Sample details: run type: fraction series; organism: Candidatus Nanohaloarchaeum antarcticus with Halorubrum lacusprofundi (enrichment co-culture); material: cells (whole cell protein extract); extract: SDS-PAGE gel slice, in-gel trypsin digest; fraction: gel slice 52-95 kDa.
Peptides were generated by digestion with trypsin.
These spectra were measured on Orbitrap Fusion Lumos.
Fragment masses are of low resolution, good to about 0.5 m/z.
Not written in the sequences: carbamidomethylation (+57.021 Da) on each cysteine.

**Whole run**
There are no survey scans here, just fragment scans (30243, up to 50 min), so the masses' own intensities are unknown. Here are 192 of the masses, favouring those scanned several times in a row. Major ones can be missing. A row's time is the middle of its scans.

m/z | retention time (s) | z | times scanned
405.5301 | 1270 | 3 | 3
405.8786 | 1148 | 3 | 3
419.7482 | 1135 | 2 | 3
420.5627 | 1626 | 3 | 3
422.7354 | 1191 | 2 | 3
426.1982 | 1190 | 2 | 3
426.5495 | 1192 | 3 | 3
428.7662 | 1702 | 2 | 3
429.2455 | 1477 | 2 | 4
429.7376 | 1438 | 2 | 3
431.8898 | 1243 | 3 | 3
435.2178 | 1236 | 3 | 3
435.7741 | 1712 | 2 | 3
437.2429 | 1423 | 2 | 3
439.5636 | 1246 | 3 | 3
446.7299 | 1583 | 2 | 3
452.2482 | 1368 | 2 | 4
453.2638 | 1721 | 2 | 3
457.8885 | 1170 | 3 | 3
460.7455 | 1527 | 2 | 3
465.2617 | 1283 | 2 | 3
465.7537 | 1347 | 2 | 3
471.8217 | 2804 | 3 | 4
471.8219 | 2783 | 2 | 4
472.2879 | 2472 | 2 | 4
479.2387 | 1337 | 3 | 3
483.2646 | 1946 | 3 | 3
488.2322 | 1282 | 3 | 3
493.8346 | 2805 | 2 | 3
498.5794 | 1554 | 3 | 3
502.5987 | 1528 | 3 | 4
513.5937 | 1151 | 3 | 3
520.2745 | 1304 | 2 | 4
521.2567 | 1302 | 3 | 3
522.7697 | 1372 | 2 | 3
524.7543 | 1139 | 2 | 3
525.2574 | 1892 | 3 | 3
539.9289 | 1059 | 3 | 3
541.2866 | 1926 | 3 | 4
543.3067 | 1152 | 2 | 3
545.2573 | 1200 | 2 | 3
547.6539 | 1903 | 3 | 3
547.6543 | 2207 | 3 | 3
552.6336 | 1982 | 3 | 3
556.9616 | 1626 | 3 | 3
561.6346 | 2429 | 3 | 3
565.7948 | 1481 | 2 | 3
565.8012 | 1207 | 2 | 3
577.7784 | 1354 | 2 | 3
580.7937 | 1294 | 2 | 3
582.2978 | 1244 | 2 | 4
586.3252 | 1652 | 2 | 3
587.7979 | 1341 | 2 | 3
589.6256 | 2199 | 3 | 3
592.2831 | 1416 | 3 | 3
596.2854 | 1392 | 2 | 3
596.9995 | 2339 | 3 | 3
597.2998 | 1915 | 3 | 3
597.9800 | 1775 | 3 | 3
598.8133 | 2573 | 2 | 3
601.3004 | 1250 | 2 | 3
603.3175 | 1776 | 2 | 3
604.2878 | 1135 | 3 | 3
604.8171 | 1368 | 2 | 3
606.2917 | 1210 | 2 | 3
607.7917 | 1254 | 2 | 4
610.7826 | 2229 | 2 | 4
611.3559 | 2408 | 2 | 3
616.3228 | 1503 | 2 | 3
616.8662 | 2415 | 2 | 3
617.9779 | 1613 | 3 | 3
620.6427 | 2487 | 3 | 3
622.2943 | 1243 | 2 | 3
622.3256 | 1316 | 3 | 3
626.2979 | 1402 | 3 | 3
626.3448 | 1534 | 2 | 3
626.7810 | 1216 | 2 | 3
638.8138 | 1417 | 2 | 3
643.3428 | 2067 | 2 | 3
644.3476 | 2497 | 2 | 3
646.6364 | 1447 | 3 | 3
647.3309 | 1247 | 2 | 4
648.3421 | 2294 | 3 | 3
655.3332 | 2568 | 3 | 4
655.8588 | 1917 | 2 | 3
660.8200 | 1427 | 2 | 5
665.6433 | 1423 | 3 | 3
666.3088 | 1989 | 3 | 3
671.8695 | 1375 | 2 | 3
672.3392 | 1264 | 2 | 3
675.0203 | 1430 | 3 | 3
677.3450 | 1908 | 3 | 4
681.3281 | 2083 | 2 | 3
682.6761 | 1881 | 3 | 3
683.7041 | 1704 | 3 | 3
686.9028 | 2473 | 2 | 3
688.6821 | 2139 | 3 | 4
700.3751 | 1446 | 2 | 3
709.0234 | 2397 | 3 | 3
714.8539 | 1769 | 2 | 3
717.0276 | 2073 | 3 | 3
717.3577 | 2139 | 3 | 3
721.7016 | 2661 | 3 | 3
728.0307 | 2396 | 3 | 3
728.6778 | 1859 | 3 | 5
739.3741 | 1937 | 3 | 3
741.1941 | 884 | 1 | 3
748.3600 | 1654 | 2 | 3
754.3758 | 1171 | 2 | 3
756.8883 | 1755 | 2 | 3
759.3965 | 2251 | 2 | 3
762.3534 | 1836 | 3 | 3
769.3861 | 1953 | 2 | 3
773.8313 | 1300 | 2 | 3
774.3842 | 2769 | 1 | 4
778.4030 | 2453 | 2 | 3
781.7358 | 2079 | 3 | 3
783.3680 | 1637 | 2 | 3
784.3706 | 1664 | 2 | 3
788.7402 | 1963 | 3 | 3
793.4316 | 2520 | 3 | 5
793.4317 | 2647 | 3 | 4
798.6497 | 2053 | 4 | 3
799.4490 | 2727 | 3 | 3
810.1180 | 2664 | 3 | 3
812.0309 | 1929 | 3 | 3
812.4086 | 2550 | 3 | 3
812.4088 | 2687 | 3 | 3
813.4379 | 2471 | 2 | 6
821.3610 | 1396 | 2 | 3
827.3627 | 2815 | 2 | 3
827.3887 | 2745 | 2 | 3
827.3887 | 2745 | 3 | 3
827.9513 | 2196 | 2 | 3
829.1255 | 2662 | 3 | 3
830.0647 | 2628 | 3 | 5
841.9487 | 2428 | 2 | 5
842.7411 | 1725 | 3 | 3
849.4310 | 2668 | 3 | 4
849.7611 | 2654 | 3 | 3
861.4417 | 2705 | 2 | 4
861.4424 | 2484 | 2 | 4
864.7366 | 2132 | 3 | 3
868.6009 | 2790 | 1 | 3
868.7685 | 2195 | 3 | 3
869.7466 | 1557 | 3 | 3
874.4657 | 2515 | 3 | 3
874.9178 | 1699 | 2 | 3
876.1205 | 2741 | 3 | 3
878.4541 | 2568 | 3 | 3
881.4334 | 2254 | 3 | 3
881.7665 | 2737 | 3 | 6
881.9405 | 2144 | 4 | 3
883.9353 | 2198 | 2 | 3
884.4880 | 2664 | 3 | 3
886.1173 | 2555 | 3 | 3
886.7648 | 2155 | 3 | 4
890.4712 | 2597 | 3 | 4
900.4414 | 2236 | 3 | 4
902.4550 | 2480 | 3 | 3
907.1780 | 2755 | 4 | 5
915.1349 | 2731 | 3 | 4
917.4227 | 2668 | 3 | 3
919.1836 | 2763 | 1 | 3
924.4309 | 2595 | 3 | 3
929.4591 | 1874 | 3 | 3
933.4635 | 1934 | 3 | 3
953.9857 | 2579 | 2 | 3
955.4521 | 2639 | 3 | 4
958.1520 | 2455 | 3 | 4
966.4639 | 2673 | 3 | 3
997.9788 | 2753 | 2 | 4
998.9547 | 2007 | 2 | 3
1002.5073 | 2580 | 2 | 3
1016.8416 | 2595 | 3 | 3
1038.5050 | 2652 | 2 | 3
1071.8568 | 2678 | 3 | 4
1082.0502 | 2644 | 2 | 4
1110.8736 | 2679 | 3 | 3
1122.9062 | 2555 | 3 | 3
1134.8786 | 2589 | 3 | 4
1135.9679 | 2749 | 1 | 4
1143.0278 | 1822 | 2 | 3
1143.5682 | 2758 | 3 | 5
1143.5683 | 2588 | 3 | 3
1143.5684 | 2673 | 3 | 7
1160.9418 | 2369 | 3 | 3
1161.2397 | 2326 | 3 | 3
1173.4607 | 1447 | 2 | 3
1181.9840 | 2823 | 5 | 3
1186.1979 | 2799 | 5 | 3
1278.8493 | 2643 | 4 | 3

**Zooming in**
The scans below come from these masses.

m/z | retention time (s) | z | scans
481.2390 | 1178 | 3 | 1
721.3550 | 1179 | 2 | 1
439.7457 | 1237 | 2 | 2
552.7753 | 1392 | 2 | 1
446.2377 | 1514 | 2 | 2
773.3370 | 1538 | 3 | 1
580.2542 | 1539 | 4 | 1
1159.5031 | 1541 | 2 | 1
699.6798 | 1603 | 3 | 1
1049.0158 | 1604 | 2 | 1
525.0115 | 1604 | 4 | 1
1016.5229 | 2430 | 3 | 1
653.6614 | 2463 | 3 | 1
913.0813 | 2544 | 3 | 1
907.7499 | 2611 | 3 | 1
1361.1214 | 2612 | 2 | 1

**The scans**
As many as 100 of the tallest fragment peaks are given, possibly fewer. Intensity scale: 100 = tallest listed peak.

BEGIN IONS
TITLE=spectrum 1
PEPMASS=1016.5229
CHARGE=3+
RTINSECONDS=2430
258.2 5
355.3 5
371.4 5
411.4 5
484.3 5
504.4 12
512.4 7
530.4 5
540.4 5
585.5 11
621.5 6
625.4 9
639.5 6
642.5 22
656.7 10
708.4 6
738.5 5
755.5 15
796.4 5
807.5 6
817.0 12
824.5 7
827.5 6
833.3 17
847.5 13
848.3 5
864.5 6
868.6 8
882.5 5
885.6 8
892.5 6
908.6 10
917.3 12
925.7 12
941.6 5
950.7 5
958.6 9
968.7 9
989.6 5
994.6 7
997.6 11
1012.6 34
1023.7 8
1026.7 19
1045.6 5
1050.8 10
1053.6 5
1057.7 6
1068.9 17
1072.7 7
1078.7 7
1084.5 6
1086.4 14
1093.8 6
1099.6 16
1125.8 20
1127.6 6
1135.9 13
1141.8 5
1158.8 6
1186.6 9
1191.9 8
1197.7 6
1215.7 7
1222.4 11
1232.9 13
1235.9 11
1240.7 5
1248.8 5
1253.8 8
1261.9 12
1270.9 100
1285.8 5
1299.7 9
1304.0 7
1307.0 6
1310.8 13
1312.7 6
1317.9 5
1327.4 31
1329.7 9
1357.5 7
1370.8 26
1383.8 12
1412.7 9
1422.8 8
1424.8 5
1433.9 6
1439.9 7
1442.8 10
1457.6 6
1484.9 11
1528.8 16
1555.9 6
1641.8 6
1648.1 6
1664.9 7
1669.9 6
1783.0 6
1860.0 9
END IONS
ID: YGENAFSLYGLPAPQEGQVTGILGPNGIGK (0.99)
Fragment ions:
- 642.5: y7
- 1125.8: y12
- 1026.7: y11
- 833.3: y17^2+
- 755.5: y8
- 1310.8: y14
- 917.3: y19^2+
- 1383.8: b13
- 925.7: y10
- 585.5: y6
- 625.4: y7-17
- 868.6: y9
- 1253.8: y13
- 1439.9: y15
- 1664.9: y17
- 1215.7: b11
- 1433.9: y29-18^2+
- 1312.7: b12
- 864.5: b8-18
- 1197.7: b11-18
- 1084.5: b10-18
- 1045.6: b9
- 882.5: b8
- 738.5: y8-17

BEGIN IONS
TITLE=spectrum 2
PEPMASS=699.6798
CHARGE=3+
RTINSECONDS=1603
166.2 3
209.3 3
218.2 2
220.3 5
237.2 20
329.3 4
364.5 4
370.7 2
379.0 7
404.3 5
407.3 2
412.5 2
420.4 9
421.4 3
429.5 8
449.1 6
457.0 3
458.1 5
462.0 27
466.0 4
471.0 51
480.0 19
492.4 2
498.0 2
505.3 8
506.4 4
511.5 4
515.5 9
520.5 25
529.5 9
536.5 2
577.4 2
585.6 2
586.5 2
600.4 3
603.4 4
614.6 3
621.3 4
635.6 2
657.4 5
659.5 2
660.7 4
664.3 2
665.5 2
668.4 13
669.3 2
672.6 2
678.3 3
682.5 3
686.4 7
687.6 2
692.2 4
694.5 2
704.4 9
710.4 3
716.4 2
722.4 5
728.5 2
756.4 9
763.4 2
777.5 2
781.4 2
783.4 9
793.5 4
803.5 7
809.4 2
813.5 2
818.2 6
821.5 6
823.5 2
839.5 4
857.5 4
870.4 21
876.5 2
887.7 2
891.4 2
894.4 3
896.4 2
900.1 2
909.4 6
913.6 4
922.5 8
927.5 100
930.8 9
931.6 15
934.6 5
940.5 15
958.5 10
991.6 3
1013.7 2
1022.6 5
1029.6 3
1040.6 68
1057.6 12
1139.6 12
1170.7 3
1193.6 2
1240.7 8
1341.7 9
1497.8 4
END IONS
ID: VHPEHGVTTVLGSDYTGEAK (0.99)
Fragment ions:
- 927.5: y9
- 1040.6: y10
- 471.0: b9-18^2+
- 520.5: b10-18^2+
- 870.4: y8
- 237.2: b2
- 480.0: b9^2+
- 940.5: b18^2+ or b9-18
- 668.4: y6
- 1139.6: y11
- 1057.6: b10
- 958.5: b9
- 930.8: y18^2+
- 783.4: y7
- 1341.7: y13
- 420.4: b8-18^2+
- 756.4: b7
- 529.5: b10^2+
- 505.3: y5
- 1240.7: y12
- 909.4: y9-18
- 818.2: y16^2+
- 657.4: b6
- 404.3: y4
- 1022.6: y10-18
- 857.5: b8
- 839.5: b8-18
- 1497.8: y15
- 1170.7: b11
- 209.3: a2
- 600.4: b5
- 614.6: b12^2+
- 218.2: y2
- 728.5: a7
- 669.3: y6 isotope

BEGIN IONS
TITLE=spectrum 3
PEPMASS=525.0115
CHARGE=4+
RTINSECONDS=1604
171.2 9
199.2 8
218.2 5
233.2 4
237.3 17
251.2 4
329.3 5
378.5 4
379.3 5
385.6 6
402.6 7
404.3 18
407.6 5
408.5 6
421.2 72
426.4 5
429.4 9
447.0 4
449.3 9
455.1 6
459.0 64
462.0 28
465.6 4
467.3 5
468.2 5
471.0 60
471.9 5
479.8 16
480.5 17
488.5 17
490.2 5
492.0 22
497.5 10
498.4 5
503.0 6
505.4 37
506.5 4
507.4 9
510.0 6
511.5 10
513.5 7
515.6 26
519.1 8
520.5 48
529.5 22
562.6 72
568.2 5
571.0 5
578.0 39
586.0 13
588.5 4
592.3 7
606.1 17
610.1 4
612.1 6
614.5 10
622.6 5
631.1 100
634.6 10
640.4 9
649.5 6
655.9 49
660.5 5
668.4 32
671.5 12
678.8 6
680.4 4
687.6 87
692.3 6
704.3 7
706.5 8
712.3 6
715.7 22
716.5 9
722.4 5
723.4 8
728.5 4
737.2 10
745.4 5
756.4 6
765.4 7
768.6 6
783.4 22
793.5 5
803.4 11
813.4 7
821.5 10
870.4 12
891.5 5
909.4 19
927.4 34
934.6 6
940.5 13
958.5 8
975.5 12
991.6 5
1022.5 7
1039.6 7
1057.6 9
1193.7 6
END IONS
The same neutral mass as scan 2, at another charge and at about the same time. Shared peaks include scan 2's b12^2+, y2, y4, y5, y6, y7, y8 and y9.
ID: VHPEHGVTTVLGSDYTGEAK (0.99)
Fragment ions:
- 505.4: y5
- 927.4: y9
- 668.4: y6
- 529.5: b10^2+
- 783.4: y7
- 715.7: b14^2+
- 909.4: y9-18
- 404.3: y4
- 237.3: b2
- 479.8: b9^2+
- 586.0: b11^2+
- 940.5: b18^2+ or b9-18
- 870.4: y8
- 671.5: y13^2+
- 614.5: b12^2+
- 429.4: b8^2+
- 1057.6: b10
- 958.5: b9
- 1022.5: y10-18
- 1039.6: b10-18
- 765.4: y7-18
- 756.4: b7
- 218.2: y2
- 506.5: y5 isotope

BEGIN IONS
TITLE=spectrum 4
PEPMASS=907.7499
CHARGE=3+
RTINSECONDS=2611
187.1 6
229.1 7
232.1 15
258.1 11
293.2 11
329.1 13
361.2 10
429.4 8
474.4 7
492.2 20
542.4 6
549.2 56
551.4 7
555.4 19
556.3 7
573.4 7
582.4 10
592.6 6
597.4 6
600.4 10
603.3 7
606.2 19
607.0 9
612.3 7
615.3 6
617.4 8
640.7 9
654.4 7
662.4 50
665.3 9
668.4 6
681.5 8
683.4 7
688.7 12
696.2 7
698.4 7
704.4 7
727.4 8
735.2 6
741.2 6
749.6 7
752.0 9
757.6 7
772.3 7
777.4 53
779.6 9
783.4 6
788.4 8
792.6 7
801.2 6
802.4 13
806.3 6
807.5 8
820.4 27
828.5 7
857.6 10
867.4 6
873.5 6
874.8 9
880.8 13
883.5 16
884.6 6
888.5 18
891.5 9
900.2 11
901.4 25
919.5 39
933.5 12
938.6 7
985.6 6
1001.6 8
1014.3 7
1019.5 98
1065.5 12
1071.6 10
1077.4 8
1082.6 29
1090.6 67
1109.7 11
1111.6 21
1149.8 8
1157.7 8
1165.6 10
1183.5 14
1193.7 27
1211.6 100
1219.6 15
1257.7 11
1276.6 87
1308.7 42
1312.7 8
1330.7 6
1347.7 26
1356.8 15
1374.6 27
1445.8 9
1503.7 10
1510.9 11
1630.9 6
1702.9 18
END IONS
ID: LGTDGGVGYVYEYAGEAIEDLGMEGR (0.99)
Fragment ions:
- 1211.6: b12
- 1019.5: y9
- 1276.6: y12
- 1090.6: y10
- 549.2: y5
- 777.4: y7
- 662.4: y6
- 919.5: b10
- 1082.6: b11
- 820.4: b9 or y15^2+
- 1193.7: b12-18
- 1374.6: b13
- 1347.7: y13
- 901.4: b10-18
- 492.2: y4
- 888.5: y8-18
- 1702.9: b17
- 1219.6: y11
- 232.1: y2
- 802.4: b9-18
- 1510.9: y14
- 361.2: y3
- 600.4: b7
- 582.4: b7-18
- 752.0: b15^2+
- 891.5: a10
- 1445.8: b14
- 807.5: b16-18^2+
- 1001.6: y9-18
- 474.4: y4-18
- 1330.7: y13-17

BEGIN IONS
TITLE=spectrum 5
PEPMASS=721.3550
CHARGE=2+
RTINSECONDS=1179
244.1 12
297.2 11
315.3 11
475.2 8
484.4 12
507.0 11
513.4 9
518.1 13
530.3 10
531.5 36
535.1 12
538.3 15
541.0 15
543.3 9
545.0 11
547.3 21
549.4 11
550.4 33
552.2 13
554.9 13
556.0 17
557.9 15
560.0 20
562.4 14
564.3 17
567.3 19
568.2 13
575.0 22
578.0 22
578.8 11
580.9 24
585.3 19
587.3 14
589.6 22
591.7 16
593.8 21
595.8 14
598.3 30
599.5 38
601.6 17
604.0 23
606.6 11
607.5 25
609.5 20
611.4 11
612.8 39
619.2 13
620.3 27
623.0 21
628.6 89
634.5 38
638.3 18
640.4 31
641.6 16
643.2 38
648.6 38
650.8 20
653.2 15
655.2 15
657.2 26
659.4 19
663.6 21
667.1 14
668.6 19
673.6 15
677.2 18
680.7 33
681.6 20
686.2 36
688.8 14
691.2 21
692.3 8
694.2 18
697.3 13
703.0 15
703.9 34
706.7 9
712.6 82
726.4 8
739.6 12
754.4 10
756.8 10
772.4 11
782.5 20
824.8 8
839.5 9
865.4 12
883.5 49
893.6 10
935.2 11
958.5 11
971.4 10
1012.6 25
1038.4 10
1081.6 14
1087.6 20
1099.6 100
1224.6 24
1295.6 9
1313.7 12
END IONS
ID: ADGVSETAAREHAK (0.99)
Fragment ions:
- 1099.6: y10
- 628.6: y12^2+
- 712.6: parent-18^2+
- 883.5: y8
- 612.8: b12^2+
- 648.6: b13^2+
- 686.2: y13^2+
- 550.4: y10^2+
- 640.4: y5
- 1012.6: y9
- 1224.6: b12
- 782.5: y7
- 1087.6: b11
- 641.6: y5 isotope
- 484.4: y4
- 244.1: b3
- 315.3: a4
- 507.0: y9^2+
- 958.5: b10
- 1295.6: b13

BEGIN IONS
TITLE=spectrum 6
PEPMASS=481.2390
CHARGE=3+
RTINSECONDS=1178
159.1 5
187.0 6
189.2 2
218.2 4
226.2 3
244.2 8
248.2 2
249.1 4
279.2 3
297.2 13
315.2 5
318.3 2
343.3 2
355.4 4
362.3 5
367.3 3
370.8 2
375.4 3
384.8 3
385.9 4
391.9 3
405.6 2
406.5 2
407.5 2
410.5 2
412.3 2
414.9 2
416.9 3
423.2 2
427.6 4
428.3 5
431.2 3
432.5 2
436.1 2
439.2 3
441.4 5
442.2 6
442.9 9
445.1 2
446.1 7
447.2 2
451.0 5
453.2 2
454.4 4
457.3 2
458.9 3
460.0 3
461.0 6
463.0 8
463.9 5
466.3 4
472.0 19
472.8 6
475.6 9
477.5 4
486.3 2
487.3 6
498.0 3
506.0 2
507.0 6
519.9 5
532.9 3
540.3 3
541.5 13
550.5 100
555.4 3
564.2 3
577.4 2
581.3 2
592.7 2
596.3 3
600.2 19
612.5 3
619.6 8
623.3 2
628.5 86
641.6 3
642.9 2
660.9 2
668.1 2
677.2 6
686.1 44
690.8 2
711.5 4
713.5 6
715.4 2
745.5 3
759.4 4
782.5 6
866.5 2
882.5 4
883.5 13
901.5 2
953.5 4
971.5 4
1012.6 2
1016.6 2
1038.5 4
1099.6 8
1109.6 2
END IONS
The same neutral mass as scan 5, in a different charge state and at about the same time. The peaks in common include that scan's b3, y7, y8, y9, y10, y10^2+, y12^2+ and y13^2+.
ID: ADGVSETAAREHAK (0.99)
Fragment ions:
- 550.5: y10^2+
- 628.5: y12^2+
- 686.1: y13^2+
- 600.2: y11^2+
- 883.5: y8
- 541.5: y10-18^2+
- 475.6: parent-18^3+
- 244.2: b3
- 1099.6: y10
- 187.0: b2
- 782.5: y7
- 159.1: a2
- 466.3: y4-18
- 711.5: y6
- 355.4: y3
- 218.2: y2
- 1012.6: y9

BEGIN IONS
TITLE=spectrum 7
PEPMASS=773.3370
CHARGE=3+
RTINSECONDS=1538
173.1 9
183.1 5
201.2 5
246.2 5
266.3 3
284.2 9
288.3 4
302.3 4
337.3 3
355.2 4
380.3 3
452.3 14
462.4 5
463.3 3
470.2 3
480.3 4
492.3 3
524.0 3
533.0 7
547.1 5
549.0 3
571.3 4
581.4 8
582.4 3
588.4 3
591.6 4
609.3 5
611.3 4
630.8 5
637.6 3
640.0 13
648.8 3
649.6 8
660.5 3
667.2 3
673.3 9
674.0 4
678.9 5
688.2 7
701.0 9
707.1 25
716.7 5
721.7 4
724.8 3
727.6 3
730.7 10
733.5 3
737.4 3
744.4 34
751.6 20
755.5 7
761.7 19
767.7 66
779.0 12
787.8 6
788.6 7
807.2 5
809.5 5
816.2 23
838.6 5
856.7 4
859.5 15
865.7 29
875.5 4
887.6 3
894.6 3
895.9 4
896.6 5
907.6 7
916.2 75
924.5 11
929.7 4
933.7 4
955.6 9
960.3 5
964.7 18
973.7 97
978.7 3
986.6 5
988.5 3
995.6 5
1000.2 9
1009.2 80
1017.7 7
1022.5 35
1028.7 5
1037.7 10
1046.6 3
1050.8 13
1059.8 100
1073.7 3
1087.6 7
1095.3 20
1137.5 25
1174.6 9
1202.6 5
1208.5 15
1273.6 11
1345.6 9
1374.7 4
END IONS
ID: EATADTVERHADYDYEYGGR (0.99)
Fragment ions:
- 1059.8: y18^2+
- 973.7: y16^2+
- 1009.2: y17^2+
- 916.2: y15^2+
- 767.7: parent-18^3+
- 1022.5: y8
- 744.4: y6
- 865.7: y14^2+
- 707.1: y18^3+
- 1137.5: y9
- 816.2: y13^2+
- 751.6: y12^2+
- 1095.3: y19^2+
- 964.7: y16-18^2+
- 1208.5: y10
- 859.5: y7
- 452.3: y4
- 1050.8: y18-18^2+
- 640.0: b12-18^2+
- 779.0: b14-18^2+
- 730.7: b13^2+ or y19^3+
- 173.1: a2
- 284.2: b3-18
- 1000.2: y17-18^2+
- 1345.6: y11
- 673.3: y11^2+ or y17^3+
- 955.6: b9-18
- 581.4: y5
- 201.2: b2
- 183.1: b2-18
- 355.2: b4-18
- 571.3: b6-18
- 302.3: b3
- 470.2: b5-18

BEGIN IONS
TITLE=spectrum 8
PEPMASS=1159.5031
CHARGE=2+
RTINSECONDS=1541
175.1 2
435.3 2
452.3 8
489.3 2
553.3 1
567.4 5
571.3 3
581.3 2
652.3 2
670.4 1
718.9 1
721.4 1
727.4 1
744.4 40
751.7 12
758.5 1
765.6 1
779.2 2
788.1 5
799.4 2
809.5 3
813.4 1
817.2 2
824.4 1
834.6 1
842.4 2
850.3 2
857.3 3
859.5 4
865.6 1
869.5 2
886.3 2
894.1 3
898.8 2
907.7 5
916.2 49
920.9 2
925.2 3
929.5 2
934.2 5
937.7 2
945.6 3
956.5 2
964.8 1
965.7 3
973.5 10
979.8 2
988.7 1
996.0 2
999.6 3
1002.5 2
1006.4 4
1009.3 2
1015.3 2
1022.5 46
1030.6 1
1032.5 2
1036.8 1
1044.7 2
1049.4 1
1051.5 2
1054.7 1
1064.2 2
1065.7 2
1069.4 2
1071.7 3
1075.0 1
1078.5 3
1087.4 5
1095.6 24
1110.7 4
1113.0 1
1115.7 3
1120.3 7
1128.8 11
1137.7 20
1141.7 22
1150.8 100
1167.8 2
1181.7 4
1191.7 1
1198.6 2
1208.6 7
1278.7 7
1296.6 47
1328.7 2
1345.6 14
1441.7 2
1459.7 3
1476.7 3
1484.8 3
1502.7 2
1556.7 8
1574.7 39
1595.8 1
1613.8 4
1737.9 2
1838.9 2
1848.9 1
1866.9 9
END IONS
Same neutral mass as scan 7, in a different charge state and at about the same time. Shared peaks include scan 7's y6, y7, y8, y9, y10, y11, y12^2+ and y15^2+.
ID: EATADTVERHADYDYEYGGR (0.99)
Fragment ions:
- 1150.8: parent-18^2+
- 916.2: y15^2+
- 1296.6: b12
- 1022.5: y8
- 744.4: y6
- 1574.7: b14
- 1137.7: y9
- 1345.6: y11
- 751.7: y12^2+
- 973.5: b9
- 1866.9: b16
- 452.3: y4
- 1556.7: b14-18
- 1278.7: b12-18
- 1208.6: y10
- 934.2: b16^2+
- 788.1: b14^2+
- 1181.7: b11
- 859.5: y7
- 1110.7: b10
- 1613.8: y13-17
- 1459.7: b13
- 1484.8: y12-17
- 945.6: a9
- 571.3: b6-18
- 869.5: b15^2+
- 1328.7: y11-17
- 175.1: y1
- 581.3: y5

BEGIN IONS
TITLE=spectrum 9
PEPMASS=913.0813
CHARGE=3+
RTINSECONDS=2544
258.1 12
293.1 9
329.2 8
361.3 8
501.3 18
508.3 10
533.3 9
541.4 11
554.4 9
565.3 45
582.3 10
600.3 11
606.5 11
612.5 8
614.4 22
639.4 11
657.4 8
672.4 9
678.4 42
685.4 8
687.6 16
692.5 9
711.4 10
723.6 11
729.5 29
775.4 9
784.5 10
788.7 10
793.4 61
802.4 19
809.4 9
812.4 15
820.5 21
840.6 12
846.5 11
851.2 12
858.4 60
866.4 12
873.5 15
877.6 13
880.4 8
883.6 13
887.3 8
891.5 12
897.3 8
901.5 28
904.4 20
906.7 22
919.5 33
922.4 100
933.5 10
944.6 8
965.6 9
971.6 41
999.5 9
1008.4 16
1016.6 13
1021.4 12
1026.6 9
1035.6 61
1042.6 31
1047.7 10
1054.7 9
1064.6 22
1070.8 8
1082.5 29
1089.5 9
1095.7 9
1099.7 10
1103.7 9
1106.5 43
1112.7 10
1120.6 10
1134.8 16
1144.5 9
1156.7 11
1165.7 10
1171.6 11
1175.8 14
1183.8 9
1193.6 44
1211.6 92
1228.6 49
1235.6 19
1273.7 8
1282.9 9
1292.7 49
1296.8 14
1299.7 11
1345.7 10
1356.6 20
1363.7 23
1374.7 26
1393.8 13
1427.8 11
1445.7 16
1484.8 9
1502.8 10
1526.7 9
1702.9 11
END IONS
Compared with scan 4, the neutral mass is about 15.99 Da heavier. Recurring here: scan 4's b7, b10, b11, b12, b13, b14, b17 and y3. Moved by the same mass: that scan's y4 to 508.3, y5 to 565.3, y6 to 678.4, y7 to 793.4, y9 to 1035.6.
ID: LGTDGGVGYVYEYAGEAIEDLGM(ox)EGR (0.99)
Fragment ions:
- 922.4: y8
- 1211.6: b12
- 1035.6: y9
- 793.4: y7
- 1292.7: y12
- 565.3: y5
- 1193.6: b12-18
- 1106.5: y10
- 678.4: y6
- 919.5: b10
- 1082.5: b11
- 1374.7: b13
- 1363.7: y13
- 820.5: b9
- 904.4: y8-18
- 1356.6: b13-18
- 1235.6: y11
- 802.4: b9-18
- 501.3: b6
- 1445.7: b14
- 891.5: a10
- 723.6: b14^2+
- 1702.9: b17
- 600.3: b7
- 639.4: b8-18
- 1502.8: b15
- 508.3: y4
- 775.4: y7-18
- 1526.7: y14
- 361.3: y3
- 657.4: b8

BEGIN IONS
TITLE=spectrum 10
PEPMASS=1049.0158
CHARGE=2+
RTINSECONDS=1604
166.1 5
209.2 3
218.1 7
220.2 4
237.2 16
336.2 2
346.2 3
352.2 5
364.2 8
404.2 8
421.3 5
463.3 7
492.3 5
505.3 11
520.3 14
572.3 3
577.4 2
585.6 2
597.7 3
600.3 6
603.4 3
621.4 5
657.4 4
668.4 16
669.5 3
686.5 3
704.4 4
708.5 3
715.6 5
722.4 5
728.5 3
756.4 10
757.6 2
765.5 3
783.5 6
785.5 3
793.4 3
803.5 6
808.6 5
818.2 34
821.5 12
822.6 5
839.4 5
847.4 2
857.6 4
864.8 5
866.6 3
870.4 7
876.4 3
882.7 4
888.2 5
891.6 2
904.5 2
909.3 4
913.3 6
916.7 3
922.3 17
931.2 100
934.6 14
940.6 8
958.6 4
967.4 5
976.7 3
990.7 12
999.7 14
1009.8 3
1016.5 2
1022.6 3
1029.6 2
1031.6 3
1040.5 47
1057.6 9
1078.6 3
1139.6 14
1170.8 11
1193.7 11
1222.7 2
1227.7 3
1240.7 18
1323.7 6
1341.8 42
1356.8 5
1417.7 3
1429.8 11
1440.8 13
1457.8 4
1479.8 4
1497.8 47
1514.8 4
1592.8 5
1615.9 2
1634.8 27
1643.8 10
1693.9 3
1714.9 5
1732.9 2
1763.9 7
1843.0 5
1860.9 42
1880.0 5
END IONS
The same neutral mass as scan 3, at another charge and at about the same time. Recurring here: that scan's b9, b10, y2, y4, y5, y6, y7 and y8.
ID: VHPEHGVTTVLGSDYTGEAK (0.99)
Fragment ions:
- 931.2: y18^2+
- 1497.8: y15
- 1040.5: y10
- 1860.9: y18
- 1341.8: y13
- 818.2: y16^2+
- 1634.8: y16
- 1240.7: y12
- 922.3: y18-18^2+
- 237.2: b2
- 668.4: y6
- 999.7: y19^2+
- 1139.6: y11
- 1440.8: y14
- 990.7: y19-18^2+
- 1429.8: b14
- 1170.8: b11
- 505.3: y5
- 756.4: b7
- 1057.6: b10
- 404.2: y4
- 940.6: b18^2+ or b9-18
- 218.1: y2
- 870.4: y8
- 463.3: b4
- 1763.9: y17
- 783.5: y7
- 600.3: b5
- 1323.7: y13-18
- 1843.0: y18-18
- 1880.0: b18
- 839.4: b8-18
- 1592.8: b15
- 1479.8: y15-18
- 657.4: b6
- 958.6: b9
- 857.6: b8
- 1022.6: y10-18
- 1227.7: b12
- 728.5: a7
- 572.3: a5
- 209.2: a2
- 765.5: y7-18
- 669.5: y6 isotope
- 1693.9: b16
- 1222.7: y12-18
- 757.6: b7 isotope
- 1732.9: b17-18
- 1029.6: a10

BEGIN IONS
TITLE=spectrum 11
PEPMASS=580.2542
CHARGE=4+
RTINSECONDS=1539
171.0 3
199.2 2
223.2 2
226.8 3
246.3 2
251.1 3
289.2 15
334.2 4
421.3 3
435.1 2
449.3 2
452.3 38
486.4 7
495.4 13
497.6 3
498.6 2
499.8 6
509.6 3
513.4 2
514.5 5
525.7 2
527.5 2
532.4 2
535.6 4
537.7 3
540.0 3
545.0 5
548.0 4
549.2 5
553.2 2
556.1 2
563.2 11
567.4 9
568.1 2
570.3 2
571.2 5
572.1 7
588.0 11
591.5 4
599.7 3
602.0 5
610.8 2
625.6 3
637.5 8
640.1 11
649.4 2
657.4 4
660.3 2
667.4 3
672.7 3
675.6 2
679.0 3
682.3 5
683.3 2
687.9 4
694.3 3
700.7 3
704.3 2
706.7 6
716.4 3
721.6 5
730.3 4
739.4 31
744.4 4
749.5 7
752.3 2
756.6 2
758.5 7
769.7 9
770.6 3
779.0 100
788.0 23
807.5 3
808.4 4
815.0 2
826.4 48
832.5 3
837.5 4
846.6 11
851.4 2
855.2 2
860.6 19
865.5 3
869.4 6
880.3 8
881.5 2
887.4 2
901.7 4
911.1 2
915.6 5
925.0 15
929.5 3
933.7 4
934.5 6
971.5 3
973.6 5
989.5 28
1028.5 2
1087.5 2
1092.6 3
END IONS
The same neutral mass as scan 8, at another charge and at about the same time. The peaks in common include scan 8's b14^2+, y4 and y6.
ID: EATADTVERHADYDYEYGGR (0.99)
Fragment ions:
- 779.0: b14-18^2+
- 452.3: y4
- 788.0: b14^2+
- 860.6: b15-18^2+
- 289.2: y3
- 925.0: b16-18^2+
- 495.4: y12-18^3+
- 640.1: b12-18^2+
- 563.2: y5-18
- 744.4: y6

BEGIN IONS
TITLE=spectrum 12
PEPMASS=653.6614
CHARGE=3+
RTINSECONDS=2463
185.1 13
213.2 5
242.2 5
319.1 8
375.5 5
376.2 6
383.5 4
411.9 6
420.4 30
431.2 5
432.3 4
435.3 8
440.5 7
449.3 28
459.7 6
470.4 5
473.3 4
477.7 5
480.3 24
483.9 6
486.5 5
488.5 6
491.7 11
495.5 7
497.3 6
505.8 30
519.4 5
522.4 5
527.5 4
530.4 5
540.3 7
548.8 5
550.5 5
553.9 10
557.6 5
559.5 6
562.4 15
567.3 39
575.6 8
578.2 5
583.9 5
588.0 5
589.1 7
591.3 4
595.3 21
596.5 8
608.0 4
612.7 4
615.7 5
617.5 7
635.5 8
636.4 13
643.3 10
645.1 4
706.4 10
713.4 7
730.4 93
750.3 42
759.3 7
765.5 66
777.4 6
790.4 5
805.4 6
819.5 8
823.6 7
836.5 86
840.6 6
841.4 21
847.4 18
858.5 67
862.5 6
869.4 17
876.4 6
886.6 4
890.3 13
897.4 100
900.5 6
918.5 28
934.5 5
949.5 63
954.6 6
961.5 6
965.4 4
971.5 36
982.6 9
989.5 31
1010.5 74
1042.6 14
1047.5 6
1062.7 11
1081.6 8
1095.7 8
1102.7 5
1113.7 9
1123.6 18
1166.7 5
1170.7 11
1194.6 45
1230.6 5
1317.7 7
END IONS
ID: SRGDGYNFLLALGDSFAR (0.99)
Fragment ions:
- 897.4: b8
- 836.5: y8
- 1010.5: b9
- 858.5: y16^2+
- 765.5: y7
- 949.5: y9
- 1194.6: b11
- 750.3: b7
- 505.8: b9^2+
- 449.3: b8^2+
- 480.3: y4
- 595.3: y5
- 1123.6: b10
- 869.4: a8
- 562.4: b10^2+
- 636.4: b6
- 1062.7: y10
- 319.1: b6^2+
- 473.3: b5

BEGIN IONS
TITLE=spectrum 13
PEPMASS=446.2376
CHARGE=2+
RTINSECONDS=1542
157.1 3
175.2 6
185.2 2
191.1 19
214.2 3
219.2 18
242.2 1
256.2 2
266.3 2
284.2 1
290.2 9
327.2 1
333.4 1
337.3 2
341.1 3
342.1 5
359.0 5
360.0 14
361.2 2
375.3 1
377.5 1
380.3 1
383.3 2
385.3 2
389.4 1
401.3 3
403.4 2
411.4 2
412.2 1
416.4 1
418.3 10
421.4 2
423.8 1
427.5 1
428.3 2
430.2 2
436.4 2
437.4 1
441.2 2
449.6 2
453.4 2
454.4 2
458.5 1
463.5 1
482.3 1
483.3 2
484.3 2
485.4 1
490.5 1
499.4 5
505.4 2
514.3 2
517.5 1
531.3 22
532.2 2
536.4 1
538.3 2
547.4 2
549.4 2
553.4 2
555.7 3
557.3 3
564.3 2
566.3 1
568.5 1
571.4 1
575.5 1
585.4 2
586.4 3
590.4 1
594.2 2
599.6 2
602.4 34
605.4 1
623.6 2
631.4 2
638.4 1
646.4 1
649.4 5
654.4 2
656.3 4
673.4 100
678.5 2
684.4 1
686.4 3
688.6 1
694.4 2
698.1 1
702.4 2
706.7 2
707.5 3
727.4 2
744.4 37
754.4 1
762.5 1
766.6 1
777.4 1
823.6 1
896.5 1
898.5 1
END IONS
ID: NVFGLADR (0.98)
Fragment ions:
- 602.4: b6
- 531.3: y5 or b5
- 418.3: b4
- 290.2: y2
- 175.2: y1
- 401.3: b4-17
- 214.2: b2
- 157.1: y1-18
- 678.5: y6

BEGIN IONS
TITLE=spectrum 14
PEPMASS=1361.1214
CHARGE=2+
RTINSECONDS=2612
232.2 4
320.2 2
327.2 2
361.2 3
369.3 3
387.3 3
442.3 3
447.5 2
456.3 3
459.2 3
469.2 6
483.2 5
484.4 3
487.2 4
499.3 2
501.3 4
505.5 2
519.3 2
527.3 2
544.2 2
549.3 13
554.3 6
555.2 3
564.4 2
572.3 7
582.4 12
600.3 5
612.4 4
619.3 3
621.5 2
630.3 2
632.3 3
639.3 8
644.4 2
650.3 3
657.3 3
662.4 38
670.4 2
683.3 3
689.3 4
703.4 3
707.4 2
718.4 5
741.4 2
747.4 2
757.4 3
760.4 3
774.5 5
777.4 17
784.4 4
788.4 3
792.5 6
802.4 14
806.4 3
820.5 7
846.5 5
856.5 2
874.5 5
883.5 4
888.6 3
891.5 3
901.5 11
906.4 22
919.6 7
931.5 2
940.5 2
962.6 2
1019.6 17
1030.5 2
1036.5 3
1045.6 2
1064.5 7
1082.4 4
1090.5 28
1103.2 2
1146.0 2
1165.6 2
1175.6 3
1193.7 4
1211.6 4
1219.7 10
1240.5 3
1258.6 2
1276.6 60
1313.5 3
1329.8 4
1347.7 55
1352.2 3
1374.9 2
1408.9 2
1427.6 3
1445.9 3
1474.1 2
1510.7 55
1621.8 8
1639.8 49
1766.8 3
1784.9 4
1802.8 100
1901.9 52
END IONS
Same neutral mass as scan 4, in a different charge state and at about the same time. The peaks in common include scan 4's y6, y7, y9, y10, y11, y12, y13 and y14.
ID: LGTDGGVGYVYEYAGEAIEDLGMEGR (0.99)
Fragment ions:
- 1802.8: y16
- 1276.6: y12
- 1510.7: y14
- 1347.7: y13
- 1901.9: y17
- 1639.8: y15
- 662.4: y6
- 1090.5: y10
- 906.4: y8
- 777.4: y7
- 1019.6: y9
- 802.4: b9-18
- 549.3: y5
- 582.4: b7-18
- 901.5: b10-18
- 1219.7: y11
- 1621.8: y15-18
- 639.3: b8-18
- 919.6: b10
- 572.3: a7
- 1064.5: b11-18
- 792.5: a9
- 483.2: b6-18
- 600.3: b7
- 232.2: y2
- 1211.6: b12
- 501.3: b6
- 1193.7: b12-18
- 1082.4: b11
- 1784.9: y16-18
- 760.4: y7-17
- 1427.6: b14-18
- 891.5: a10
- 387.3: b4
- 361.2: y3
- 1352.2: parent-18^2+
- 657.3: b8
- 369.3: b4-18
- 1258.6: y12-18
- 644.4: y6-18

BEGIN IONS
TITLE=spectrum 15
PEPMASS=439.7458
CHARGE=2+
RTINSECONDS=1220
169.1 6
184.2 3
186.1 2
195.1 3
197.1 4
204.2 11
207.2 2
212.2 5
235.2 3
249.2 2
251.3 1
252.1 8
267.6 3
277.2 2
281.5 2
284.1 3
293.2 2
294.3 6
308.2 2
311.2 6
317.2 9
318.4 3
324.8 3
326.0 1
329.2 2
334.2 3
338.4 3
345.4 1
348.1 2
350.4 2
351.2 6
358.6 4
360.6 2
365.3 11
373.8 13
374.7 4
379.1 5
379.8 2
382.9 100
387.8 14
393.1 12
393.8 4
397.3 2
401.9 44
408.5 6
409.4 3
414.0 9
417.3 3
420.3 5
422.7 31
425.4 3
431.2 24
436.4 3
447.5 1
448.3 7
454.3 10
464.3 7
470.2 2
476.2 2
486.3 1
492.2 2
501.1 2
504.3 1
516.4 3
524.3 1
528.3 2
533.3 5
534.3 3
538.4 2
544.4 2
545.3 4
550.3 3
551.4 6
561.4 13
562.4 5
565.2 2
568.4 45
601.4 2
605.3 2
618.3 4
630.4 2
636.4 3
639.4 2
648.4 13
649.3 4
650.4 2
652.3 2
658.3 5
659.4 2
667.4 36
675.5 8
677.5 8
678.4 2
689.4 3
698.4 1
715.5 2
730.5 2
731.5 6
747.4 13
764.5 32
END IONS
ID: NPVNHIGK (0.99)
Fragment ions:
- 382.9: y7^2+
- 568.4: y5
- 667.4: y6
- 764.5: y7
- 747.4: y7-17
- 204.2: y2
- 454.3: y4
- 317.2: y3
- 675.5: b6
- 294.3: b3-17
- 311.2: b3
- 212.2: b2
- 658.3: b6-17
- 545.3: b5-17
- 184.2: a2
- 195.1: b2-17
- 186.1: y2-18
- 659.4: b6-17 isotope

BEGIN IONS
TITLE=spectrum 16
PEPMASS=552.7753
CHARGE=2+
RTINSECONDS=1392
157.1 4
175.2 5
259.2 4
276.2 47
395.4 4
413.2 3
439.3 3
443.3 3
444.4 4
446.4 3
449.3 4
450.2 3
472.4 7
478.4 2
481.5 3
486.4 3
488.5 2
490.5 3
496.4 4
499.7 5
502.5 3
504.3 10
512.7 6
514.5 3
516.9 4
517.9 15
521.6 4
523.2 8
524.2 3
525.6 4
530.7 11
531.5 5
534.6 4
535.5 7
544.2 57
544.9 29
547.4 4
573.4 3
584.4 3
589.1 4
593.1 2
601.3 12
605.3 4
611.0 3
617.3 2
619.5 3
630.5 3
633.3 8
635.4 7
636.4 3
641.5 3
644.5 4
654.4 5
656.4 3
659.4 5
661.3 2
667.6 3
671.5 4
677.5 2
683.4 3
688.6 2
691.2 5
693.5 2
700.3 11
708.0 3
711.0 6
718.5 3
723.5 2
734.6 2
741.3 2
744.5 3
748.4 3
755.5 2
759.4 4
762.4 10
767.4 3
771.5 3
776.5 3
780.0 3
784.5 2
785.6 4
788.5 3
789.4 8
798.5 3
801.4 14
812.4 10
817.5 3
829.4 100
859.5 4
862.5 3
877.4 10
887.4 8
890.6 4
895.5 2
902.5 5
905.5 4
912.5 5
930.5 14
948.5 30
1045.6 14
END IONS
ID: RWEEVETR (0.99)
Fragment ions:
- 829.4: b6
- 544.2: parent-18^2+
- 276.2: y2
- 948.5: y7
- 801.4: a6
- 930.5: b7
- 601.3: b4
- 700.3: b5
- 504.3: y4
- 812.4: b6-17
- 762.4: y6
- 633.3: y5
- 912.5: b7-18
- 175.2: y1
- 259.2: y2-17
- 157.1: y1-18
- 683.4: b5-17
- 744.5: y6-18
- 486.4: y4-18

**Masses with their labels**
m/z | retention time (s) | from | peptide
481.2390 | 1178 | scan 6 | ADGVSETAAREHAK
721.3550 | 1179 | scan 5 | ADGVSETAAREHAK
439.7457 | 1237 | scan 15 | NPVNHIGK
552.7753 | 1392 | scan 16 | RWEEVETR
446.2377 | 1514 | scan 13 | NVFGLADR
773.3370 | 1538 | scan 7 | EATADTVERHADYDYEYGGR
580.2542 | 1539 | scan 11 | EATADTVERHADYDYEYGGR
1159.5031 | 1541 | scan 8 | EATADTVERHADYDYEYGGR
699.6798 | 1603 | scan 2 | VHPEHGVTTVLGSDYTGEAK
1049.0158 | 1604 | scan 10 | VHPEHGVTTVLGSDYTGEAK
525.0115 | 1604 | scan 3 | VHPEHGVTTVLGSDYTGEAK
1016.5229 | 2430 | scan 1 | YGENAFSLYGLPAPQEGQVTGILGPNGIGK
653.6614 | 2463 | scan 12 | SRGDGYNFLLALGDSFAR
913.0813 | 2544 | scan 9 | LGTDGGVGYVYEYAGEAIEDLGM(ox)EGR
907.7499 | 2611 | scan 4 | LGTDGGVGYVYEYAGEAIEDLGMEGR
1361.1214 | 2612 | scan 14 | LGTDGGVGYVYEYAGEAIEDLGMEGR